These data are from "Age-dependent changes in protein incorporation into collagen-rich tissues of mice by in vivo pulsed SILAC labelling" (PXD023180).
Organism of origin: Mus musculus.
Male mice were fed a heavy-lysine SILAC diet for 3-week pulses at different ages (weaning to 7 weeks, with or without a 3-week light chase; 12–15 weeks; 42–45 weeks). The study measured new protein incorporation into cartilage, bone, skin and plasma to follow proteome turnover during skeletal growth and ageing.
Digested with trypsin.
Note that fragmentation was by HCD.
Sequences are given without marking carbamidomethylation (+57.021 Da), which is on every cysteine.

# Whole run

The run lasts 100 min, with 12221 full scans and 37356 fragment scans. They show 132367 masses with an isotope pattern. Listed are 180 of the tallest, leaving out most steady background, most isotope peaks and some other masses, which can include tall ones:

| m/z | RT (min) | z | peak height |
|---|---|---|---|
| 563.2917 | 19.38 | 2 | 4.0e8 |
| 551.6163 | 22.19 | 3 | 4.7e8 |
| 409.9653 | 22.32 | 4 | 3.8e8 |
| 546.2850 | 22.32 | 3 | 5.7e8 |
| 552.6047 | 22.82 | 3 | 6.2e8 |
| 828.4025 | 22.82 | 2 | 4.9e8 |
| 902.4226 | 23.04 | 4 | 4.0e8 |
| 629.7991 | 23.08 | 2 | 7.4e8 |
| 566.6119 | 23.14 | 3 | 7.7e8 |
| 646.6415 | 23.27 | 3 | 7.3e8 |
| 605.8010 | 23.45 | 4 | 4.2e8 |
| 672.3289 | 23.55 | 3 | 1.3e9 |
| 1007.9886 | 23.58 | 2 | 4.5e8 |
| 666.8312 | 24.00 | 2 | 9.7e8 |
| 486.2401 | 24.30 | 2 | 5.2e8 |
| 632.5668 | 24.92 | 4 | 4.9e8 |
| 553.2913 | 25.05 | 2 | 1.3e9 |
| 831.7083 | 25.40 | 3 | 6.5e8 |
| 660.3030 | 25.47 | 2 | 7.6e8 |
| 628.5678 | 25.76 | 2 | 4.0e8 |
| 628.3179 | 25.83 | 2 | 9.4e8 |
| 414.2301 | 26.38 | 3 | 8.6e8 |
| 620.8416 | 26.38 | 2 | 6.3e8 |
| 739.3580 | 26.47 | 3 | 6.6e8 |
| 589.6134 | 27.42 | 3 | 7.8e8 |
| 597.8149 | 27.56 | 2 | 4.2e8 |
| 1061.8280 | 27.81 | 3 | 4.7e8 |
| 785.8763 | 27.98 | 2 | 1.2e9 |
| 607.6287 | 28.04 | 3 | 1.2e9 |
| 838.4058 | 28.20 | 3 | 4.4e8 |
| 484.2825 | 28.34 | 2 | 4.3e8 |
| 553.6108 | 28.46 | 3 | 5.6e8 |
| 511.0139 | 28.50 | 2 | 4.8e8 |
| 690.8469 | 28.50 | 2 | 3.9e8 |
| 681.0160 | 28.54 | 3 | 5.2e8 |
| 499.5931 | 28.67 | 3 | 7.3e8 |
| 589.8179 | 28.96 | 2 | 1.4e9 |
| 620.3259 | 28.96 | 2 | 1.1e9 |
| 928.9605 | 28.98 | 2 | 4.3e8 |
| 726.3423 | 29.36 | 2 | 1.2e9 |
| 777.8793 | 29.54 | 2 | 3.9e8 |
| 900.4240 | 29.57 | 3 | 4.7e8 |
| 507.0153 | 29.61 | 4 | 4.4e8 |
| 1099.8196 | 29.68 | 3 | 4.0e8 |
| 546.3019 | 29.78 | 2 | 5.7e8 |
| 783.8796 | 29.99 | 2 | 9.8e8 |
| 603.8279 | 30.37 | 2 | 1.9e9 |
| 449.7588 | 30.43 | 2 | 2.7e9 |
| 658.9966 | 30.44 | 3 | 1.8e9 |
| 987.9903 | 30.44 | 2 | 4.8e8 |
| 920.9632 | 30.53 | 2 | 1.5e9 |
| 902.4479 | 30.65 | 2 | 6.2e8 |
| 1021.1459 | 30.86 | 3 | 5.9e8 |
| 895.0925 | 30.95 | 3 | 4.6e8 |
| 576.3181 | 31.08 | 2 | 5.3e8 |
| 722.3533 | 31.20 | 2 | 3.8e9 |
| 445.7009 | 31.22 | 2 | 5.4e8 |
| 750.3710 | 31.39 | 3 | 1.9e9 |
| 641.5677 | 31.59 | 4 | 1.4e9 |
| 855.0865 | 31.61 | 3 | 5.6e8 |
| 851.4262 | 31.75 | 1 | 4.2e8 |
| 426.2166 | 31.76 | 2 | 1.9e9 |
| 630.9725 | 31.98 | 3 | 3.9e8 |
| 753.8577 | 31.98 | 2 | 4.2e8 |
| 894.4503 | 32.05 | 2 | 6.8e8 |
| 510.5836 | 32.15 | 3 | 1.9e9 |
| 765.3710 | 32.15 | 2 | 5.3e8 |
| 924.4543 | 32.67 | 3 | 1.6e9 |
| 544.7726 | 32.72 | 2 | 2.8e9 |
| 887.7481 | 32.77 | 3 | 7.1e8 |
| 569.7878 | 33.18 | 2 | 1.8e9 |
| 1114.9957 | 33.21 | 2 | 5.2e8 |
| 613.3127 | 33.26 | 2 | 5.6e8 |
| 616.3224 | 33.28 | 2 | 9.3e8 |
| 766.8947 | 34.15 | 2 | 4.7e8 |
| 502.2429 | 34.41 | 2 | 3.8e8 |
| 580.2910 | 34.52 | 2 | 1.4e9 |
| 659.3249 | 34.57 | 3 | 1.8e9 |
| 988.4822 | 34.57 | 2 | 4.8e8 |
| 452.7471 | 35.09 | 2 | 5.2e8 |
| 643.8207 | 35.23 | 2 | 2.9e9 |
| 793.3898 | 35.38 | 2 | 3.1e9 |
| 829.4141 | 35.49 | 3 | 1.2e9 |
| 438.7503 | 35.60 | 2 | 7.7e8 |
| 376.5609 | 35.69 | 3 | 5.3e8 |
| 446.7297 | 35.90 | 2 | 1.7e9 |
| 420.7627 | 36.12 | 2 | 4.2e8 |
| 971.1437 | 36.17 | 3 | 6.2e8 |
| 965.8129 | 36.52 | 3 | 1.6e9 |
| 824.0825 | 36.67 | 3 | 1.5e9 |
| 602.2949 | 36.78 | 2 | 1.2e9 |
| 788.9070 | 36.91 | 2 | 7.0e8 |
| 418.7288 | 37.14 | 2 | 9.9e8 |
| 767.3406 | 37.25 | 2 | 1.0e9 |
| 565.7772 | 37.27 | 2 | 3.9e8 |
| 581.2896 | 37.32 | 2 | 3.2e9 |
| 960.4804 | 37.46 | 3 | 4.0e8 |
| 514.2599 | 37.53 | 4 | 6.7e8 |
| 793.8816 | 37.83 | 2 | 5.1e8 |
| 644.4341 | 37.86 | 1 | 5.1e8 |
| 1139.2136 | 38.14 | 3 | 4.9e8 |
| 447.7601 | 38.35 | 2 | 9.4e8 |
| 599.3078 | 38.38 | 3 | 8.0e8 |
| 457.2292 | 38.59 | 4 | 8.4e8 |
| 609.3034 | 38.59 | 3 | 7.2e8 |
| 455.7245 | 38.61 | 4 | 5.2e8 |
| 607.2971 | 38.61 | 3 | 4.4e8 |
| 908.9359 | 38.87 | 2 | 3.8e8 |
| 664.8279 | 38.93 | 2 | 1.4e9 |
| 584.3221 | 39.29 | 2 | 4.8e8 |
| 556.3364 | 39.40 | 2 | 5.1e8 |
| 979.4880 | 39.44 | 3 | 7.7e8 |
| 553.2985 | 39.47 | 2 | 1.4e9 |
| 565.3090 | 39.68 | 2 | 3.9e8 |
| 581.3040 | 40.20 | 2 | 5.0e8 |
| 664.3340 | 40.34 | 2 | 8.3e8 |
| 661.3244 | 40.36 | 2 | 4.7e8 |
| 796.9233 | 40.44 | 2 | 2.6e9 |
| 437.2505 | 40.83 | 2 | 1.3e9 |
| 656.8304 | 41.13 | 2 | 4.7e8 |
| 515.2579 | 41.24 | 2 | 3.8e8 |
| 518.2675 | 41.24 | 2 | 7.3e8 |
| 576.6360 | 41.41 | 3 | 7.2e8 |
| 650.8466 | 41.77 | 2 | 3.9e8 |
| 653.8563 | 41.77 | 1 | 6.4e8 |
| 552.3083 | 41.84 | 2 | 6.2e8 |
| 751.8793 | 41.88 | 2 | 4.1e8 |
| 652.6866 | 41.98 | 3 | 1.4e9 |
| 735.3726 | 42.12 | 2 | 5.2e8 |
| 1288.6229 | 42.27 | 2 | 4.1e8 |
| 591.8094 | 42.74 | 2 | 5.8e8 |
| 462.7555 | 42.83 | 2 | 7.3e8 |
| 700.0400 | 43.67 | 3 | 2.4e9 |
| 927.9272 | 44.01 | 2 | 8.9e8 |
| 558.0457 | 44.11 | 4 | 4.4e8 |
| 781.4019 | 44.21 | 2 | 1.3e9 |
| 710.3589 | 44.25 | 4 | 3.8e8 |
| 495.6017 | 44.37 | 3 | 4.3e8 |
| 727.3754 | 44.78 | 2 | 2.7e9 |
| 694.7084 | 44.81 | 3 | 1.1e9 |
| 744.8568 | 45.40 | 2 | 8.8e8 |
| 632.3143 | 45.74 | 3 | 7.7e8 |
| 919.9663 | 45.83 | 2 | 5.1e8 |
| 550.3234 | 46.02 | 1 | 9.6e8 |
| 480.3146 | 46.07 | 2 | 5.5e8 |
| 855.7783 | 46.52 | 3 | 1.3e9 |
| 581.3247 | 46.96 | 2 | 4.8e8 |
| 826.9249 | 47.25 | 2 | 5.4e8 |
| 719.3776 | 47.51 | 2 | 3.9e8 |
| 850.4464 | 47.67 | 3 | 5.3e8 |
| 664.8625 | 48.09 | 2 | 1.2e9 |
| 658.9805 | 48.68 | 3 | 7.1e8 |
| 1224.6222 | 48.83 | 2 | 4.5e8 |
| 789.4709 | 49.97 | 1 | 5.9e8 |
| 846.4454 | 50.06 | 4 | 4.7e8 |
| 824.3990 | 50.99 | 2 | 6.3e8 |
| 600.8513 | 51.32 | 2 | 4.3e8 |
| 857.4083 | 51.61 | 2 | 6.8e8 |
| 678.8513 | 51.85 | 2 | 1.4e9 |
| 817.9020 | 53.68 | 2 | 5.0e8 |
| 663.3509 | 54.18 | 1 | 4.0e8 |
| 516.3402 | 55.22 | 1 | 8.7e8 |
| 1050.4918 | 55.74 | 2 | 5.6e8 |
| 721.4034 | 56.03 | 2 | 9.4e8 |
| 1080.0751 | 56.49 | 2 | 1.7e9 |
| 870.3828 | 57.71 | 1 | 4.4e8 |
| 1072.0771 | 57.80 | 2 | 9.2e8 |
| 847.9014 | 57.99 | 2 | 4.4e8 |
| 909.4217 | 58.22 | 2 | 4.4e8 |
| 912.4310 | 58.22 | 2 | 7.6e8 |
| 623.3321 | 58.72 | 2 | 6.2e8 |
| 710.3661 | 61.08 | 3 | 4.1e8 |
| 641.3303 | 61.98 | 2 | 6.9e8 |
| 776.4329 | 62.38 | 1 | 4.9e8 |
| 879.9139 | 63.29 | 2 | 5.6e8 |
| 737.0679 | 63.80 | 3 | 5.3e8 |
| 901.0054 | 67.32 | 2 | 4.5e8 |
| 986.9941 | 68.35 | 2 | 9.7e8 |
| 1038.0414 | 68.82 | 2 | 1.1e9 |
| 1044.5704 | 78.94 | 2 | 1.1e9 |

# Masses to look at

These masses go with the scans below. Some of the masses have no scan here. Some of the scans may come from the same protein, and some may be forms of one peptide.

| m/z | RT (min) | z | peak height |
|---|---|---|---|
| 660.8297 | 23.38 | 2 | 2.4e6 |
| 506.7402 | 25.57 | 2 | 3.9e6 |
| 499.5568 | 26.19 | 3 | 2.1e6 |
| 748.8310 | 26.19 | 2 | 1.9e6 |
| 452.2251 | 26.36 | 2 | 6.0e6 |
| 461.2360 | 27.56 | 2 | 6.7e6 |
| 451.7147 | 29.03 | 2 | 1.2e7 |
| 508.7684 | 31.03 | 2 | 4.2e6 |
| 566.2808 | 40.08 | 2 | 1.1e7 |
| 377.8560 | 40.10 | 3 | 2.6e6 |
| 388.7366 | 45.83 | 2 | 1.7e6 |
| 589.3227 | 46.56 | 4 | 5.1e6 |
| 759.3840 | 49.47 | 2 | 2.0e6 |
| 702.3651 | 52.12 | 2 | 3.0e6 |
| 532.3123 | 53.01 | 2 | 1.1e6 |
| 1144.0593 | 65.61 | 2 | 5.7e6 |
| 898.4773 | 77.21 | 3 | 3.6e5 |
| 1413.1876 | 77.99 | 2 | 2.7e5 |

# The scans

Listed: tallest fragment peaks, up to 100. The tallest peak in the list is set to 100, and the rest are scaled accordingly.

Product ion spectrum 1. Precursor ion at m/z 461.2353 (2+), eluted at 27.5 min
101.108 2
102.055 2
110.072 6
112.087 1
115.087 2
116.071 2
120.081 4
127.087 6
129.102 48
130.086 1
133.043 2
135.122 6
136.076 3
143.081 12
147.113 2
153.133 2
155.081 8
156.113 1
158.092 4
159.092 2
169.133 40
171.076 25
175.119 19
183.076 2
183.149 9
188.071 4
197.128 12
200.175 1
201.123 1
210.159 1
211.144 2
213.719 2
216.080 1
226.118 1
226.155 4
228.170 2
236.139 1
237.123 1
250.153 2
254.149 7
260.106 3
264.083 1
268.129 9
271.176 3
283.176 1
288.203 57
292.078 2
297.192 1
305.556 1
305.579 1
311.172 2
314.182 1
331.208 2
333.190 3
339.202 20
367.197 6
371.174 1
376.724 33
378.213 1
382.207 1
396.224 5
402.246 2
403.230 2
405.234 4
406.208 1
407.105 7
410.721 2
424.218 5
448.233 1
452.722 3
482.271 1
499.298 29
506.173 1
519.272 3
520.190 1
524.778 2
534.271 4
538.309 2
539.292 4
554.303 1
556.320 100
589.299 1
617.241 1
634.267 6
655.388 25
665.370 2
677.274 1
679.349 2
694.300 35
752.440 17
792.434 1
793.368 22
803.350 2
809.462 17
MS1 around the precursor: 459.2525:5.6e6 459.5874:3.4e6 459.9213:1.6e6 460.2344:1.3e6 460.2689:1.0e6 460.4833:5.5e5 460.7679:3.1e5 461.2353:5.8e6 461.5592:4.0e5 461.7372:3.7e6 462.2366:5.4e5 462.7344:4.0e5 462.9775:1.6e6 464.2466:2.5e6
What it could be:
* KVCMDLR, 99%
Protein: Troponin I, fast skeletal muscle (Tnni2, P13412)
Identified fragments: {"101.108": "a1", "112.087": "immonium R-NH3", "133.043": "immonium C(cam)", "158.092": "y1-NH3", "175.119": "y1", "200.175": "a2", "210.159": "b2-H2O", "211.144": "b2-NH3", "228.170": "b2", "271.176": "y2-NH3", "288.203": "y2", "371.174": "b3-NH3", "403.230": "y3", "407.105": "internal-CMD", "452.722": "precursor-NH3^2+", "506.173": "internal-VCMD", "520.190": "internal-CMDL", "534.271": "y4", "617.241": "b5-NH3", "634.267": "b5", "677.274": "y5-NH3", "694.300": "y5", "793.368": "y6"}

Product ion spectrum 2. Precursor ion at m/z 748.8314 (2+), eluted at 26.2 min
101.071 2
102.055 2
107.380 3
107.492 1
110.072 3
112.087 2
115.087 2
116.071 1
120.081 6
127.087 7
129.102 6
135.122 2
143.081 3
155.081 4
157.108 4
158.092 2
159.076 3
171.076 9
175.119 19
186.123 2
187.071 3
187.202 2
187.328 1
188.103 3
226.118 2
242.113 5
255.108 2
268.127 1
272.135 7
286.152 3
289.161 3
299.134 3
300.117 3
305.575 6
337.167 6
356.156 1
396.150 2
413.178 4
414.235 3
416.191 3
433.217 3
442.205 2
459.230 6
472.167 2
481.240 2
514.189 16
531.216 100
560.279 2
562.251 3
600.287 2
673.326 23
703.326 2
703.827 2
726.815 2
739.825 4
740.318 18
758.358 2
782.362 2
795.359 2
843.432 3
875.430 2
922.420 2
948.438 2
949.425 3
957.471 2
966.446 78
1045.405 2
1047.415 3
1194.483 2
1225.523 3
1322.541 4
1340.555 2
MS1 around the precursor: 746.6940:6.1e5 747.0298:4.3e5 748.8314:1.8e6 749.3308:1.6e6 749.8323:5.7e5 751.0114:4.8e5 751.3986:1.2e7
What it could be:
* RDSGDPSTCAFQR, 99%
Protein: Secreted phosphoprotein 24 (Spp2, Q8K1I3)
Identified fragments: {"101.071": "immonium Q", "112.087": "immonium R-NH3", "120.081": "immonium F", "157.108": "y1-H2O", "158.092": "y1-NH3", "175.119": "y1", "255.108": "b2-NH3", "272.135": "b2", "286.152": "y2-NH3", "300.117": "internal-DPS", "416.191": "b4", "433.217": "y3-NH3", "514.189": "b5-NH3", "531.216": "b5", "739.825": "precursor-H2O^2+", "740.318": "precursor-NH3^2+", "782.362": "y6", "948.438": "y8-H2O", "949.425": "y8-NH3", "966.446": "y8", "1047.415": "b10", "1194.483": "b11", "1225.523": "y11", "1322.541": "b12", "1340.555": "y12"}

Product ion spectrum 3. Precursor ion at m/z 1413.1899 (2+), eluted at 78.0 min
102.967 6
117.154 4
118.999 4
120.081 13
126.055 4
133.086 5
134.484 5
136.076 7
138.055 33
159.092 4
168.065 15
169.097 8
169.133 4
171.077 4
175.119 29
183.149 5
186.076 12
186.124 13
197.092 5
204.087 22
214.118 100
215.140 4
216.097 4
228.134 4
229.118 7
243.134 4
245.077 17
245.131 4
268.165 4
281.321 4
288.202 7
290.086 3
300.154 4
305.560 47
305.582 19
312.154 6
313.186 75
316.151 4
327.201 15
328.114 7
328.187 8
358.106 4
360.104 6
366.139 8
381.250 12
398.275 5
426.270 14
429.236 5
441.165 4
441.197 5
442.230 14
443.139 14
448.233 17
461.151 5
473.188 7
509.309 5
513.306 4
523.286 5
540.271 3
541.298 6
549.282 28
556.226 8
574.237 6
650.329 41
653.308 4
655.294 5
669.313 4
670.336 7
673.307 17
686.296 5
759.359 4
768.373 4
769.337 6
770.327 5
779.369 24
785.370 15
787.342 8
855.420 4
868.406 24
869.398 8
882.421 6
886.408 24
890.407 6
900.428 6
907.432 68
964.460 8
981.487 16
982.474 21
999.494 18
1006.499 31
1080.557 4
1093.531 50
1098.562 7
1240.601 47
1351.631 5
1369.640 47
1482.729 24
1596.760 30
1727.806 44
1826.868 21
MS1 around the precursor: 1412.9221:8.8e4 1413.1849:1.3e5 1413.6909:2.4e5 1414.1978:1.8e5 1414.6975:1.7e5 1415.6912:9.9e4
What it could be:
* VNVLDEDTLVMNLEFSVQETTCLR, 99%
Protein: Secreted phosphoprotein 24 (Spp2, Q8K1I3)
Identified fragments: {"120.081": "immonium F", "175.119": "y1", "186.124": "a2", "197.092": "b2-NH3", "214.118": "b2", "215.140": "internal-TL", "228.134": "internal-NL", "229.118": "internal-LD", "243.134": "internal-LE", "245.077": "internal-DE", "288.202": "y2", "313.186": "b3", "327.201": "internal-NVL", "328.187": "internal-VLD", "360.104": "internal-DED", "398.275": "a4", "426.270": "b4", "429.236": "internal-DTLV", "442.230": "internal-NVLD", "448.233": "y3", "461.151": "internal-DEDT", "473.188": "internal-LDED", "513.306": "a5", "523.286": "b5-H2O", "541.298": "b5", "549.282": "y4", "650.329": "y5", "653.308": "b6-NH3", "670.336": "b6", "779.369": "y6", "785.370": "b7", "868.406": "b8-H2O", "869.398": "b8-NH3", "886.408": "b8", "890.407": "y7-NH3", "907.432": "y7", "981.487": "b9-H2O", "982.474": "b9-NH3", "999.494": "b9", "1006.499": "y8", "1080.557": "b10-H2O", "1093.531": "y9", "1098.562": "b10", "1240.601": "y10", "1351.631": "y11-H2O", "1369.640": "y11", "1482.729": "y12", "1596.760": "y13", "1727.806": "y14", "1826.868": "y15"}

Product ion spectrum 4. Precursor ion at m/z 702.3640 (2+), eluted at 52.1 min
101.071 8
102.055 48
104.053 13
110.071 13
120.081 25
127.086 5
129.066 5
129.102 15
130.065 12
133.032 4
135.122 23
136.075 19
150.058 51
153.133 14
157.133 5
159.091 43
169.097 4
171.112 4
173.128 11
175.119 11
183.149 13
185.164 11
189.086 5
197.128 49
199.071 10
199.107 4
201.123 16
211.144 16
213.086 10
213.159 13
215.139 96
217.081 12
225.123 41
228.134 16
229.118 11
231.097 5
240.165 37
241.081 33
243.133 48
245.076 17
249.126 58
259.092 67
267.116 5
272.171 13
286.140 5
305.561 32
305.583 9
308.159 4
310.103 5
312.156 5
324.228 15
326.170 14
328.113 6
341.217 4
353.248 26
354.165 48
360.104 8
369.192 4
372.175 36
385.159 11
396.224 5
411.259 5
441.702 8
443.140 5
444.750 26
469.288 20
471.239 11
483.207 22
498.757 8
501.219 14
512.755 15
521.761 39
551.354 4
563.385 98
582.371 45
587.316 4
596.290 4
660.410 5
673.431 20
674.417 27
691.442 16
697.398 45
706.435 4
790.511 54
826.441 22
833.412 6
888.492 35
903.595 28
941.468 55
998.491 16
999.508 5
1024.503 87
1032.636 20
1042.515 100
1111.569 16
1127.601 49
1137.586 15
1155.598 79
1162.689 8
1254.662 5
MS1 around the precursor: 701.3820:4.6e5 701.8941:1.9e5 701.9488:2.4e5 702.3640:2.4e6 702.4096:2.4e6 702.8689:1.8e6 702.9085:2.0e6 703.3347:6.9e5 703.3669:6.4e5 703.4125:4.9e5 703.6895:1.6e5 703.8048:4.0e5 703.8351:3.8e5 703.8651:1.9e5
What it could be:
* RVNVLDEDTLVM, 99%
Protein: Secreted phosphoprotein 24 (Spp2, Q8K1I3)
Identified fragments: {"102.055": "immonium E", "104.053": "immonium M", "150.058": "y1", "249.126": "y2", "360.104": "internal-DED", "469.288": "b4", "471.239": "b8^2+", "512.755": "b9-H2O^2+", "521.761": "b9^2+", "582.371": "b5", "697.398": "b6", "826.441": "b7", "941.468": "b8", "1024.503": "b9-H2O", "1042.515": "b9", "1127.601": "a10", "1137.586": "b10-H2O", "1155.598": "b10", "1254.662": "b11"}

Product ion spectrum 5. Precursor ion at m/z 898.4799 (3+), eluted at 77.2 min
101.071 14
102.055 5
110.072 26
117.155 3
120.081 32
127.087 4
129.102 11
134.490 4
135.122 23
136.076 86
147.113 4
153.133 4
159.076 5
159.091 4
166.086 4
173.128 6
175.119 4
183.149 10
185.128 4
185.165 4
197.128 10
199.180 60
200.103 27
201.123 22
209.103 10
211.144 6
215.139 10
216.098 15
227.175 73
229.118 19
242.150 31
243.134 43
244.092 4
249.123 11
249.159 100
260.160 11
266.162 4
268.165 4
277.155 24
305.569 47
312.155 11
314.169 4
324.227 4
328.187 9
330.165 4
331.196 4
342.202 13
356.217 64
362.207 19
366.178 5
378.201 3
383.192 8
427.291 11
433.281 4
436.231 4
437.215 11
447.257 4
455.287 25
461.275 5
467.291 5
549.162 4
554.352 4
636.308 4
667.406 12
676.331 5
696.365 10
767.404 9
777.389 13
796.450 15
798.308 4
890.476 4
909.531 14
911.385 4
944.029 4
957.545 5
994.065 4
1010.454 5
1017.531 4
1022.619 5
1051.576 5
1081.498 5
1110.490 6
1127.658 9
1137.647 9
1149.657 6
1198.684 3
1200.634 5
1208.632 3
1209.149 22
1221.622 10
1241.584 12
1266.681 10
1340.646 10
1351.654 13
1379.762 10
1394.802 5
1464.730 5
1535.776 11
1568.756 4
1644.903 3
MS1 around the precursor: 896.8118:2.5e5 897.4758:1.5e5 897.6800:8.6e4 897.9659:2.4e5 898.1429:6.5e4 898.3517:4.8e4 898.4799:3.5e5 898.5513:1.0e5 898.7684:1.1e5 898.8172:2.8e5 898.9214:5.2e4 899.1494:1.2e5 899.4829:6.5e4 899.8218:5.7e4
What it could be:
* YITNTDVLEMK(+6.02)LEDILESINSIK(+6.02), 99%
Protein: Transmembrane emp24 domain-containing protein 5 (Tmed5, Q9CXE7)
Identified fragments: {"102.055": "immonium E", "135.122": "y1-H2O", "136.076": "immonium Y", "153.133": "y1", "249.159": "a2", "277.155": "b2", "312.155": "internal-LES-H2O", "328.187": "internal-DVL", "330.165": "internal-LES", "342.202": "internal-VLE", "356.217": "internal-ILE", "378.201": "b3", "467.291": "y4", "667.406": "y6", "796.450": "y7", "909.531": "y8", "944.029": "y16^2+", "1022.619": "y9", "1137.647": "y10", "1200.634": "y21-NH3^2+", "1209.149": "y21^2+", "1266.681": "y11", "1379.762": "y12"}

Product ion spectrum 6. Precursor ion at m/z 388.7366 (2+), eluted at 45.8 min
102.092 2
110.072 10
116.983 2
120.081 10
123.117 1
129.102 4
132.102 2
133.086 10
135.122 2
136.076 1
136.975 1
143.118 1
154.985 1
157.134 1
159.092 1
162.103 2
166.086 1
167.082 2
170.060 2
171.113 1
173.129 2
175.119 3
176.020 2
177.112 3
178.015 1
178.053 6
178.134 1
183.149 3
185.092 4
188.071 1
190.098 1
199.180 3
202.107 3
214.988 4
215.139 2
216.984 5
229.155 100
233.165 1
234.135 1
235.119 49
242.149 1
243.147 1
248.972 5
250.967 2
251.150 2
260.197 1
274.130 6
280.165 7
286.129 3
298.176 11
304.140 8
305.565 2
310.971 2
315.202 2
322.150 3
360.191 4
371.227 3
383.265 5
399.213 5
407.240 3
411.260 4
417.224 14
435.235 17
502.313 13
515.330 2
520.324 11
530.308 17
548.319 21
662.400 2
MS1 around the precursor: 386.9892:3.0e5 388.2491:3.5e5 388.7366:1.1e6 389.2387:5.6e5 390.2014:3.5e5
What it could be:
* HPSLIPL, 95%
Protein: Cytochrome c oxidase subunit NDUFA4 (Ndufa4, Q62425)
Identified fragments: {"110.072": "immonium H", "132.102": "y1", "167.082": "internal-PS-H2O", "185.092": "internal-PS", "229.155": "y2", "235.119": "b2", "280.165": "internal-PSL-H2O", "298.176": "internal-PSL", "304.140": "b3-H2O", "322.150": "b3", "407.240": "a4", "411.260": "internal-PSLI", "417.224": "b4-H2O", "435.235": "b4", "520.324": "a5", "530.308": "b5-H2O", "548.319": "b5"}

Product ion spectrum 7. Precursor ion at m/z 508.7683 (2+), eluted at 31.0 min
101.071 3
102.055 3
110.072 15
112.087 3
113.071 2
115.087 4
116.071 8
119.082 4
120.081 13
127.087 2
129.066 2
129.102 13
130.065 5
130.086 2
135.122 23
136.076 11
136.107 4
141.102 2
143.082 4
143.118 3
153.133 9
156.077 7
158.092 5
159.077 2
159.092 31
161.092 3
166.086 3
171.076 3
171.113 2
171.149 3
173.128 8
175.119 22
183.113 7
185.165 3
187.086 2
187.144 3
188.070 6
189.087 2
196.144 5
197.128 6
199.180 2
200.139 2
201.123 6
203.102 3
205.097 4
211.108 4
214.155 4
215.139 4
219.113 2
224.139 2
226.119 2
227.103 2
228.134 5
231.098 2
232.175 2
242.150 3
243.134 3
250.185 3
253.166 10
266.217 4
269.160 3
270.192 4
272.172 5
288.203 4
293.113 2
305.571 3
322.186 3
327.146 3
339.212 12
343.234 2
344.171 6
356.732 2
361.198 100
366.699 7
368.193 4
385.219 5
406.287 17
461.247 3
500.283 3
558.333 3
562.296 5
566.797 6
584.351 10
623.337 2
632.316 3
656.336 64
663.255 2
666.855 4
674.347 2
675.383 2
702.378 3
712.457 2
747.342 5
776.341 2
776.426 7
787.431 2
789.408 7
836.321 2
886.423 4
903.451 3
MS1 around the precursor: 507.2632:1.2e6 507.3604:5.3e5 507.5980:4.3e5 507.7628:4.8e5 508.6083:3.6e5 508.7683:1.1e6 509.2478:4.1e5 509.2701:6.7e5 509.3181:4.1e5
What it could be:
* LRDVGDWR, 98%
Protein: Troponin I, fast skeletal muscle (Tnni2, P13412)
Identified fragments: {"112.087": "immonium R-NH3", "158.092": "y1-NH3", "159.092": "immonium W", "175.119": "y1", "253.166": "b2-NH3", "270.192": "b2", "344.171": "y2-NH3", "361.198": "y2", "368.193": "b3-NH3", "385.219": "b3", "632.316": "y5", "656.336": "b6", "747.342": "y6", "886.423": "y7-NH3", "903.451": "y7"}

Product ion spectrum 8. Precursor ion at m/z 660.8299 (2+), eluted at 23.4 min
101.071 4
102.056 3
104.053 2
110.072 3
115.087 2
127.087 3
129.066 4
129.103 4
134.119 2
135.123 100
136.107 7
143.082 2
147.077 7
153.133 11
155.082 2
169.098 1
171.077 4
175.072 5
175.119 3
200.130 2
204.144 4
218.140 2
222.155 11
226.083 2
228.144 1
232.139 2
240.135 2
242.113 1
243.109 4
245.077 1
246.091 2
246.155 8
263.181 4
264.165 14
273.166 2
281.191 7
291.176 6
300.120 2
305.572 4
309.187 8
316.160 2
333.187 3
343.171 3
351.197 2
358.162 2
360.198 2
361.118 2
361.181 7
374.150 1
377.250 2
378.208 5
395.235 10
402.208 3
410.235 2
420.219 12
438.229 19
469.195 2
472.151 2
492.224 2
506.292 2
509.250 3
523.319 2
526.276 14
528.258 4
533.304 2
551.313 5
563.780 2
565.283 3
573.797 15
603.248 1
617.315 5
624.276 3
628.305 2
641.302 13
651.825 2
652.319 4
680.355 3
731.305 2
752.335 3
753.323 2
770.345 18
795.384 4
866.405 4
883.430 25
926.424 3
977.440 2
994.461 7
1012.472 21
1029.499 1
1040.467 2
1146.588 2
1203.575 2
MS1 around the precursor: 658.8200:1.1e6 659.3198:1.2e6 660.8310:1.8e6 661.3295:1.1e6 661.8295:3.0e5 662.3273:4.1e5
What it could be:
* SSK(+6.02)ELEDMNQK(+6.02), 99%
Protein: Troponin I, fast skeletal muscle (Tnni2, P13412)
Identified fragments: {"101.071": "immonium Q", "102.056": "immonium E", "104.053": "immonium M", "135.123": "y1-H2O", "136.107": "y1-NH3", "147.077": "a2", "153.133": "y1", "175.072": "b2", "204.144": "internal-SK(+6.02)-H2O", "222.155": "internal-SK(+6.02)", "243.109": "internal-NQ", "245.077": "internal-ED", "246.091": "internal-MN", "263.181": "y2-H2O", "264.165": "y2-NH3", "281.191": "y2", "291.176": "b3-H2O", "309.187": "b3", "333.187": "internal-SK(+6.02)E-H2O", "351.197": "internal-SK(+6.02)E", "358.162": "internal-LED", "361.118": "internal-DMN", "374.150": "internal-MNQ", "377.250": "internal-K(+6.02)EL", "378.208": "y3-NH3", "395.235": "y3", "410.235": "a4", "420.219": "b4-H2O", "438.229": "b4", "506.292": "internal-K(+6.02)ELE", "509.250": "y4-NH3", "523.319": "a5", "526.276": "y4", "533.304": "b5-H2O", "551.313": "b5", "565.283": "y9-NH3^2+", "573.797": "y9^2+", "617.315": "y10^2+", "624.276": "y5-NH3", "641.302": "y5", "651.825": "precursor-H2O^2+", "652.319": "precursor-NH3^2+", "680.355": "b6", "752.335": "y6-H2O", "753.323": "y6-NH3", "770.345": "y6", "795.384": "b7", "866.405": "y7-NH3", "883.430": "y7", "926.424": "b8", "994.461": "y8-H2O", "1012.472": "y8", "1040.467": "b9", "1146.588": "y9"}

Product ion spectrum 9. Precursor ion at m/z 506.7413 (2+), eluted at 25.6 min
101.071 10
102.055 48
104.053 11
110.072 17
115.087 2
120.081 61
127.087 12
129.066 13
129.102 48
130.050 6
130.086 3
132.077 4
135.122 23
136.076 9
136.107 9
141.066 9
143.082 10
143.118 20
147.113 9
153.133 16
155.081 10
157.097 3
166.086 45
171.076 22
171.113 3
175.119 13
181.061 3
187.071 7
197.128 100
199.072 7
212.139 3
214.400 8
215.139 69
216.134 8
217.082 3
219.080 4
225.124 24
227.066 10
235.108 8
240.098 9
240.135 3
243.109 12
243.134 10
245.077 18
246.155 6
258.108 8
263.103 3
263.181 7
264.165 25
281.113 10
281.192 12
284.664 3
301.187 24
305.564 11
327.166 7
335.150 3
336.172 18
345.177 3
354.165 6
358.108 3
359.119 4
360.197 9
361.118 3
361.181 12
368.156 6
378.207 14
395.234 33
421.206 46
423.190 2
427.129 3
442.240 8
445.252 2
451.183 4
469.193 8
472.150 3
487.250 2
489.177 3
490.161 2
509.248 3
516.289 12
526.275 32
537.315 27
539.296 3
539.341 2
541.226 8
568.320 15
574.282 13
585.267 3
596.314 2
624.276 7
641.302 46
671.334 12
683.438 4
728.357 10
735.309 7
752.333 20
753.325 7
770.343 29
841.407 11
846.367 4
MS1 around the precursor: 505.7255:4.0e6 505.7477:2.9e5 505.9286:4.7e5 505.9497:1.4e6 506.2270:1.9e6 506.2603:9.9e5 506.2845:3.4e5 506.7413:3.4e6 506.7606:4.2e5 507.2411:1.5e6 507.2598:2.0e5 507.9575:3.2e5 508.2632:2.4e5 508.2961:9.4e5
Compared with scan 8, this peptide measures about 308.18 Da lighter. Recurring here: scan 8's y1, y2, y3, y4, y5 and y6. Moved by the same mass: scan 8's b5 to 243.134 (b2 here).
What it could be:
* ELEDMNQK(+6.02), 99%
Protein: Troponin I, fast skeletal muscle (Tnni2, P13412)
Identified fragments: {"101.071": "immonium Q", "102.055": "a1", "104.053": "immonium M", "135.122": "y1-H2O", "136.107": "y1-NH3", "153.133": "y1", "215.139": "a2", "225.124": "b2-H2O", "243.134": "b2", "263.181": "y2-H2O", "264.165": "y2-NH3", "281.192": "y2", "354.165": "b3-H2O", "361.118": "internal-DMN", "378.207": "y3-NH3", "395.234": "y3", "469.193": "b4-H2O", "489.177": "internal-DMNQ", "490.161": "internal-EDMN", "509.248": "y4-NH3", "526.275": "y4", "624.276": "y5-NH3", "641.302": "y5", "752.333": "y6-H2O", "753.325": "y6-NH3", "770.343": "y6"}

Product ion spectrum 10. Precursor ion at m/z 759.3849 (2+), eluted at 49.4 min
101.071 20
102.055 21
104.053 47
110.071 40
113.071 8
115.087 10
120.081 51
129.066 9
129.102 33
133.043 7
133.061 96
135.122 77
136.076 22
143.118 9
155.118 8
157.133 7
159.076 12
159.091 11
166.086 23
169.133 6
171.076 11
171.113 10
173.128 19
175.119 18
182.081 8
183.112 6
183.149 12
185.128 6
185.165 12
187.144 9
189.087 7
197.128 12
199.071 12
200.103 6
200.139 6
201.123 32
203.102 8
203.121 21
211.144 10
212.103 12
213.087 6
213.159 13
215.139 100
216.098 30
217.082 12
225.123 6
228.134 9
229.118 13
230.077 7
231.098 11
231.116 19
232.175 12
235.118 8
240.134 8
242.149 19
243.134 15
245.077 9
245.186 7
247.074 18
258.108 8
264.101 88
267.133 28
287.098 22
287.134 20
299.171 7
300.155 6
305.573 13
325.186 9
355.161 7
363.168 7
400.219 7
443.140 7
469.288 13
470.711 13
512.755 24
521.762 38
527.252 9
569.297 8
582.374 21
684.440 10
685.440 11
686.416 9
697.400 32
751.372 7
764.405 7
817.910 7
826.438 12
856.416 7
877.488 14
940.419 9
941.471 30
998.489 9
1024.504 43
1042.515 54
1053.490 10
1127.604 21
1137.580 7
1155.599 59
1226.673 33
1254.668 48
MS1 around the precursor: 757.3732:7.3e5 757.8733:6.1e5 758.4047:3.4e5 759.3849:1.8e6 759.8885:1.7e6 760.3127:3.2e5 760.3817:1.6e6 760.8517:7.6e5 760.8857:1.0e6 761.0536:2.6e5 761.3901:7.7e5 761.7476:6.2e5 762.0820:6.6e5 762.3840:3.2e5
Compared with scan 4, this peptide measures about 114.04 Da heavier. The peaks in common include scan 4's b5, b6, b7, b8, b9, b9^2+, b10 and b11. Shifted by that mass: scan 4's y1 to 264.101 (y2 here), y2 to 363.168 (y3 here).
What it could be:
* RVNVLDEDTLVMN, 99%
Protein: Secreted phosphoprotein 24 (Spp2, Q8K1I3)
Identified fragments: {"102.055": "immonium E", "104.053": "immonium M", "133.061": "y1", "247.074": "y2-NH3", "264.101": "y2", "363.168": "y3", "469.288": "b4", "512.755": "b9-H2O^2+", "521.762": "b9^2+", "569.297": "b10-H2O^2+", "582.374": "b5", "697.400": "b6", "826.438": "b7", "941.471": "b8", "1024.504": "b9-H2O", "1042.515": "b9", "1127.604": "a10", "1137.580": "b10-H2O", "1155.599": "b10", "1226.673": "a11", "1254.668": "b11"}

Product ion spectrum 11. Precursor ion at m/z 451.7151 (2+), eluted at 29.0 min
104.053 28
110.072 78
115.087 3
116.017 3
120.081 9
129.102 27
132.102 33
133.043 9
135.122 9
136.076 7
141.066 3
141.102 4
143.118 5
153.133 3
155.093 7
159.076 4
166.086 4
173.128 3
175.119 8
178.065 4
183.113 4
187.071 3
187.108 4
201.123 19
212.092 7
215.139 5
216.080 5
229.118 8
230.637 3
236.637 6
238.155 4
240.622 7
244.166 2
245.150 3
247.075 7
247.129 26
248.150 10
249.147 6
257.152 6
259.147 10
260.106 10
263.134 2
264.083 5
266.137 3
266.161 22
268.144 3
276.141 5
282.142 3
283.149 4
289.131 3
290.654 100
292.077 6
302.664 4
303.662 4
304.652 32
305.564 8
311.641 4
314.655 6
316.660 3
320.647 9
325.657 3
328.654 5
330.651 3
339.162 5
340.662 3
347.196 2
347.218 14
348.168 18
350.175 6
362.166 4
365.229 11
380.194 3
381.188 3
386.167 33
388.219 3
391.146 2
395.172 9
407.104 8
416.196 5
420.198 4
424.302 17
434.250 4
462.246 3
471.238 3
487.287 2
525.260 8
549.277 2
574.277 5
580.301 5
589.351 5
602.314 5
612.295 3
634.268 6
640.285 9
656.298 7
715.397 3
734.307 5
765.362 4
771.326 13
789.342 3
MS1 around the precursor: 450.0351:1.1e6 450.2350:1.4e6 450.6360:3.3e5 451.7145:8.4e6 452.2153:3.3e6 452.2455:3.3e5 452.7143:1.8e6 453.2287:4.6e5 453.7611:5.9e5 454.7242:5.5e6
What it could be:
* HKVCMDL, 98%
Protein: Troponin I, fast skeletal muscle (Tnni2, P13412)
Identified fragments: {"104.053": "immonium M", "110.072": "immonium H", "132.102": "y1", "133.043": "immonium C(cam)", "229.118": "y2-H2O", "247.129": "y2", "248.150": "b2-H2O", "263.134": "b4^2+", "266.161": "b2", "328.654": "b5^2+", "347.218": "b3-H2O", "365.229": "b3", "386.167": "b6^2+", "391.146": "internal-VCM", "407.104": "internal-CMD", "525.260": "b4", "656.298": "b5", "765.362": "y6", "771.326": "b6"}

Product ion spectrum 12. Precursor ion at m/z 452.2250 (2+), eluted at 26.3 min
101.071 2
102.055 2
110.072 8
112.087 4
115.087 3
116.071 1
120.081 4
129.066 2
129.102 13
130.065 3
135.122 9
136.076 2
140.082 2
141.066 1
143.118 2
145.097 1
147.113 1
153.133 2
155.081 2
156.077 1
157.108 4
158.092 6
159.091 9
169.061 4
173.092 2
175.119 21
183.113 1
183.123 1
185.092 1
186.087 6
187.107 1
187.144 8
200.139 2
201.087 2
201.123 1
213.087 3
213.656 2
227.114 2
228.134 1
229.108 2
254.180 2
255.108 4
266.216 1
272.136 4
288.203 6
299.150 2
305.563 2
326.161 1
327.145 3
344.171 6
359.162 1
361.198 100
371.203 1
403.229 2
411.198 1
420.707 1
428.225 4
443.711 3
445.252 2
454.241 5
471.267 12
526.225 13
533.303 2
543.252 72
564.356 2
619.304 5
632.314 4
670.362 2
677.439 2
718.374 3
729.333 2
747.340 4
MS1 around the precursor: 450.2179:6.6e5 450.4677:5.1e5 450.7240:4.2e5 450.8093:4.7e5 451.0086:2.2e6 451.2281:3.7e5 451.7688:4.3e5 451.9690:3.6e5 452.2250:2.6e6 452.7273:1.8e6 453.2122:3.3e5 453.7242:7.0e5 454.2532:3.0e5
Relative to scan 7, this peptide measures about 113.09 Da lighter. The peaks in common include scan 7's y1, y2, y5 and y6. Moved by the same mass: scan 7's b3 to 272.136 (b2 here), b6 to 543.252 (b5 here).
What it could be:
* RDVGDWR, 99%
Protein: Troponin I, fast skeletal muscle (Tnni2, P13412)
Identified fragments: {"112.087": "immonium R-NH3", "157.108": "y1-H2O", "158.092": "y1-NH3", "159.091": "immonium W", "175.119": "y1", "255.108": "b2-NH3", "272.136": "b2", "344.171": "y2-NH3", "361.198": "y2", "371.203": "b3", "411.198": "b4-NH3", "428.225": "b4", "443.711": "precursor-NH3^2+", "526.225": "b5-NH3", "543.252": "b5", "632.314": "y5", "729.333": "b6", "747.340": "y6"}

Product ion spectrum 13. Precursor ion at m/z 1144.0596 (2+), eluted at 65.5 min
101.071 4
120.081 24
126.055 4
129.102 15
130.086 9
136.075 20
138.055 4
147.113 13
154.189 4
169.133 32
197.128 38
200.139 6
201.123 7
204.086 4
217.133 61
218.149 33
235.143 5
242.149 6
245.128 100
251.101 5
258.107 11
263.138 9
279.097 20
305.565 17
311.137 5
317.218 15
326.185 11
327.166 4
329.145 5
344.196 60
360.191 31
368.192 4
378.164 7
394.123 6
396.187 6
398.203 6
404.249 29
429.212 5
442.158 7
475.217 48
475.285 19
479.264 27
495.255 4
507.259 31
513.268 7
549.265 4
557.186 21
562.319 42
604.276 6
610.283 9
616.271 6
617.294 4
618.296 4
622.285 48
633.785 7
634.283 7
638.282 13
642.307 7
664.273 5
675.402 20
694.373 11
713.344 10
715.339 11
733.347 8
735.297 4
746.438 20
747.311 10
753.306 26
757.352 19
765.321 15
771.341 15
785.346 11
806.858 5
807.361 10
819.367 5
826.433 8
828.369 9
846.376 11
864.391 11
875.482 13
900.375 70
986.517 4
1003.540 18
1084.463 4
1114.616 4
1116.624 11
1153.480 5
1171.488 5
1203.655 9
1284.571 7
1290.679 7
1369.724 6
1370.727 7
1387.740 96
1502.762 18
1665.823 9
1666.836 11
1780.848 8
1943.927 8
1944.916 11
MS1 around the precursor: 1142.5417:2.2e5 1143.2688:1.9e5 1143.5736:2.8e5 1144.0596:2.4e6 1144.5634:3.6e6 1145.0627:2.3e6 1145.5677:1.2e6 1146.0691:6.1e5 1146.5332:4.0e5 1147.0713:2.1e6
What it could be:
* FPVYDYDPSSLQEALSASVAK, 98%
Protein: Secreted phosphoprotein 24 (Spp2, Q8K1I3)
Identified fragments: {"101.071": "immonium Q", "120.081": "immonium F", "129.102": "y1-H2O", "130.086": "y1-NH3", "136.075": "immonium Y", "147.113": "y1", "169.133": "internal-PV-CO", "197.128": "internal-PV", "200.139": "y2-H2O", "201.123": "y2-NH3", "217.133": "a2", "218.149": "y2", "235.143": "internal-VY-CO", "242.149": "internal-LQ", "245.128": "b2", "251.101": "internal-YD-CO", "258.107": "internal-QE", "263.138": "internal-VY", "279.097": "internal-YD", "317.218": "y3", "326.185": "b3-H2O", "329.145": "internal-QEA", "344.196": "b3", "360.191": "internal-PVY", "378.164": "internal-VYD", "394.123": "internal-DYD", "404.249": "y4", "442.158": "internal-YDY", "475.217": "internal-PVYD", "475.285": "y5", "479.264": "a4", "507.259": "b4", "513.268": "internal-PSSLQ", "557.186": "internal-YDYD", "562.319": "y6", "604.276": "b5-H2O", "622.285": "b5", "638.282": "internal-PVYDY", "642.307": "internal-PSSLQE", "675.402": "y7", "694.373": "y14^2+", "746.438": "y8", "753.306": "internal-PVYDYD", "757.352": "a6", "785.346": "b6", "875.482": "y9", "900.375": "b7", "986.517": "y10-NH3", "1003.540": "y10", "1084.463": "b9", "1116.624": "y11", "1153.480": "b10-H2O", "1171.488": "b10", "1203.655": "y12", "1284.571": "b11", "1290.679": "y13", "1369.724": "y14-H2O", "1370.727": "y14-H2O 13C", "1387.740": "y14", "1502.762": "y15", "1665.823": "y16", "1666.836": "y16 13C", "1780.848": "y17", "1943.927": "y18", "1944.916": "y18 13C"}

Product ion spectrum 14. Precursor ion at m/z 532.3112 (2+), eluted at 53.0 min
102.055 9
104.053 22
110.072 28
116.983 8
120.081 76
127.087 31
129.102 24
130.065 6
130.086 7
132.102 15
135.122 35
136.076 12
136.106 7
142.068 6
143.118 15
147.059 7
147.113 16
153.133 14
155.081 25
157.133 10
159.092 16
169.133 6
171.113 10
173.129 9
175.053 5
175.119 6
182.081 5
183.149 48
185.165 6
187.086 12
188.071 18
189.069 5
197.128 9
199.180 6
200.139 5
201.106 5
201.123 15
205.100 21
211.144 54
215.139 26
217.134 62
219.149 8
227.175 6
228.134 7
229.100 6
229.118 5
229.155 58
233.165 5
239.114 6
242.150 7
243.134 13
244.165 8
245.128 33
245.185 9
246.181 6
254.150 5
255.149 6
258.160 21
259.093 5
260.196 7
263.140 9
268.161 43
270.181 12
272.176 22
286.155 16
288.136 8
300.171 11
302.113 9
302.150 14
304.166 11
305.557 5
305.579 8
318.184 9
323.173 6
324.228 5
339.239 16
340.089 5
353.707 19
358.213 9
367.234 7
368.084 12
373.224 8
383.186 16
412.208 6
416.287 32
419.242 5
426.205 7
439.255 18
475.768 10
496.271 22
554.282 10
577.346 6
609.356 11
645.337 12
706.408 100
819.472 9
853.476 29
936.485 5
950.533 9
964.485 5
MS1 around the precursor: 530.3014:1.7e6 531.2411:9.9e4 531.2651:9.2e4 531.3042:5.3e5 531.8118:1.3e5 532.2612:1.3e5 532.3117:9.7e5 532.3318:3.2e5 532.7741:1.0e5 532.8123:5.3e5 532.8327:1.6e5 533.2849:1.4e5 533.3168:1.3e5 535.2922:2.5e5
What it could be:
* LPFPIIDDK(+6.02), 99%
Protein: Peroxiredoxin-6 (Prdx6, O08709)
Identified fragments: {"120.081": "immonium F", "135.122": "y1-H2O", "136.106": "y1-NH3", "153.133": "y1", "183.149": "a2", "211.144": "b2", "268.161": "y2", "324.228": "internal-PII", "353.707": "y6^2+", "358.213": "b3", "383.186": "y3", "439.255": "internal-PIID", "475.768": "y8^2+", "496.271": "y4", "554.282": "internal-PIIDD", "609.356": "y5", "706.408": "y6", "853.476": "y7", "950.533": "y8"}

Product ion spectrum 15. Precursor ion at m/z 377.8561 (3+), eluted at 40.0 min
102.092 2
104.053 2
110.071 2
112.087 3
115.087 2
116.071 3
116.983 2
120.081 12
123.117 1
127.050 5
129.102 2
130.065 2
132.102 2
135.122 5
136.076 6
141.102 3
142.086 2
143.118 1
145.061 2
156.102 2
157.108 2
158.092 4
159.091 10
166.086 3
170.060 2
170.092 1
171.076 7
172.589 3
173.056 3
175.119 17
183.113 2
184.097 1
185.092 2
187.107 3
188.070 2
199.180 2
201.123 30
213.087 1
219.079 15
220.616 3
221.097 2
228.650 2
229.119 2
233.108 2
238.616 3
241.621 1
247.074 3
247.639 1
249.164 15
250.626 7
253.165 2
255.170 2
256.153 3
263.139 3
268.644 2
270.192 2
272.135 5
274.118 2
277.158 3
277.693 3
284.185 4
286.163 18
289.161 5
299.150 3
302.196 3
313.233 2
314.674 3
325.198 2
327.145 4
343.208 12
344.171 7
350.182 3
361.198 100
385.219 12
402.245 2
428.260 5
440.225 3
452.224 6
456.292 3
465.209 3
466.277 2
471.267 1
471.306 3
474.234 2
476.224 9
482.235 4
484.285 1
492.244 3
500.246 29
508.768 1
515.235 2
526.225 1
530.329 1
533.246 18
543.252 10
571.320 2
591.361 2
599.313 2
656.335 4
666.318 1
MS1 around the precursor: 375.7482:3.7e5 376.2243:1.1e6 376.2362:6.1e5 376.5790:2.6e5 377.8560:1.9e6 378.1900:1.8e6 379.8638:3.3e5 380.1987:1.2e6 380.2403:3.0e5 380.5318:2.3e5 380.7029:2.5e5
Relative to scan 7, the neutral mass is about 115.02 Da heavier. Recurring here: that scan's y1 and y2. Moved by the same mass: that scan's b2 to 385.219 (b3 here), b3 to 500.246 (b4 here).
What it could be:
* DLRDVGDWR, 99%
Protein: Troponin I, fast skeletal muscle (Tnni2, P13412)
Identified fragments: {"112.087": "immonium R-NH3", "145.061": "internal-GD-CO", "157.108": "y1-H2O", "158.092": "y1-NH3", "159.091": "immonium W", "172.589": "y2-NH3^2+", "173.056": "internal-GD", "175.119": "y1", "201.123": "a2", "229.119": "b2", "238.616": "y3^2+", "241.621": "b4-H2O^2+", "250.626": "b4^2+", "270.192": "internal-LR", "272.135": "internal-RD", "344.171": "y2-NH3", "361.198": "y2", "385.219": "b3", "452.224": "y7^2+", "476.224": "y3", "482.235": "b4-H2O", "484.285": "internal-LRDV", "500.246": "b4", "508.768": "y8^2+", "515.235": "y4-H2O", "533.246": "y4", "571.320": "a5", "599.313": "b5", "656.335": "b6"}

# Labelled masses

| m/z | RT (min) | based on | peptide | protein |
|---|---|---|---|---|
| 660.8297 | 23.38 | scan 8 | SSK(+6.02)ELEDMNQK(+6.02) | Tnni2 |
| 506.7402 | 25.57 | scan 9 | ELEDMNQK(+6.02) | Tnni2 |
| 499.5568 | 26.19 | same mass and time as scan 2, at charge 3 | RDSGDPSTCAFQR | Spp2 |
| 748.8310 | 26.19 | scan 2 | RDSGDPSTCAFQR | Spp2 |
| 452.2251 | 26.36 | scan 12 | RDVGDWR | Tnni2 |
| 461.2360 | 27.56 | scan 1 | KVCMDLR | Tnni2 |
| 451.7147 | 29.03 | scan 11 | HKVCMDL | Tnni2 |
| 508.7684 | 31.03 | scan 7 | LRDVGDWR | Tnni2 |
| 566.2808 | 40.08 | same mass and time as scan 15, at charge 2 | DLRDVGDWR | Tnni2 |
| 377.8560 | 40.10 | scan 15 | DLRDVGDWR | Tnni2 |
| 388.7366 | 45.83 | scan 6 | HPSLIPL | Ndufa4 |
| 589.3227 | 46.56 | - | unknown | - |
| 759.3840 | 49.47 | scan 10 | RVNVLDEDTLVMN | Spp2 |
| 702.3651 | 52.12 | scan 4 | RVNVLDEDTLVM | Spp2 |
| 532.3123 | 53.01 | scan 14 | LPFPIIDDK(+6.02) | Prdx6 |
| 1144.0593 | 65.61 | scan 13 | FPVYDYDPSSLQEALSASVAK | Spp2 |
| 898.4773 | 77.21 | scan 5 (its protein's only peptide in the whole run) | YITNTDVLEMK(+6.02)LEDILESINSIK(+6.02) | Tmed5 (rests on one peptide) |
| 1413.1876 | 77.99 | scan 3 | VNVLDEDTLVMNLEFSVQETTCLR | Spp2 |

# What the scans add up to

- Scans 1, 7, 8, 9, 11, 12 and 15: 7 peptides of Troponin I, fast skeletal muscle (Tnni2, P13412). These scans cover residues 89-99, 131-138 and 154-162 of its 182 residues.
- Scans 2, 3, 4, 10 and 13: 5 peptides of Secreted phosphoprotein 24 (Spp2, Q8K1I3). These scans cover residues 24-44 and 64-100 of its 203 residues.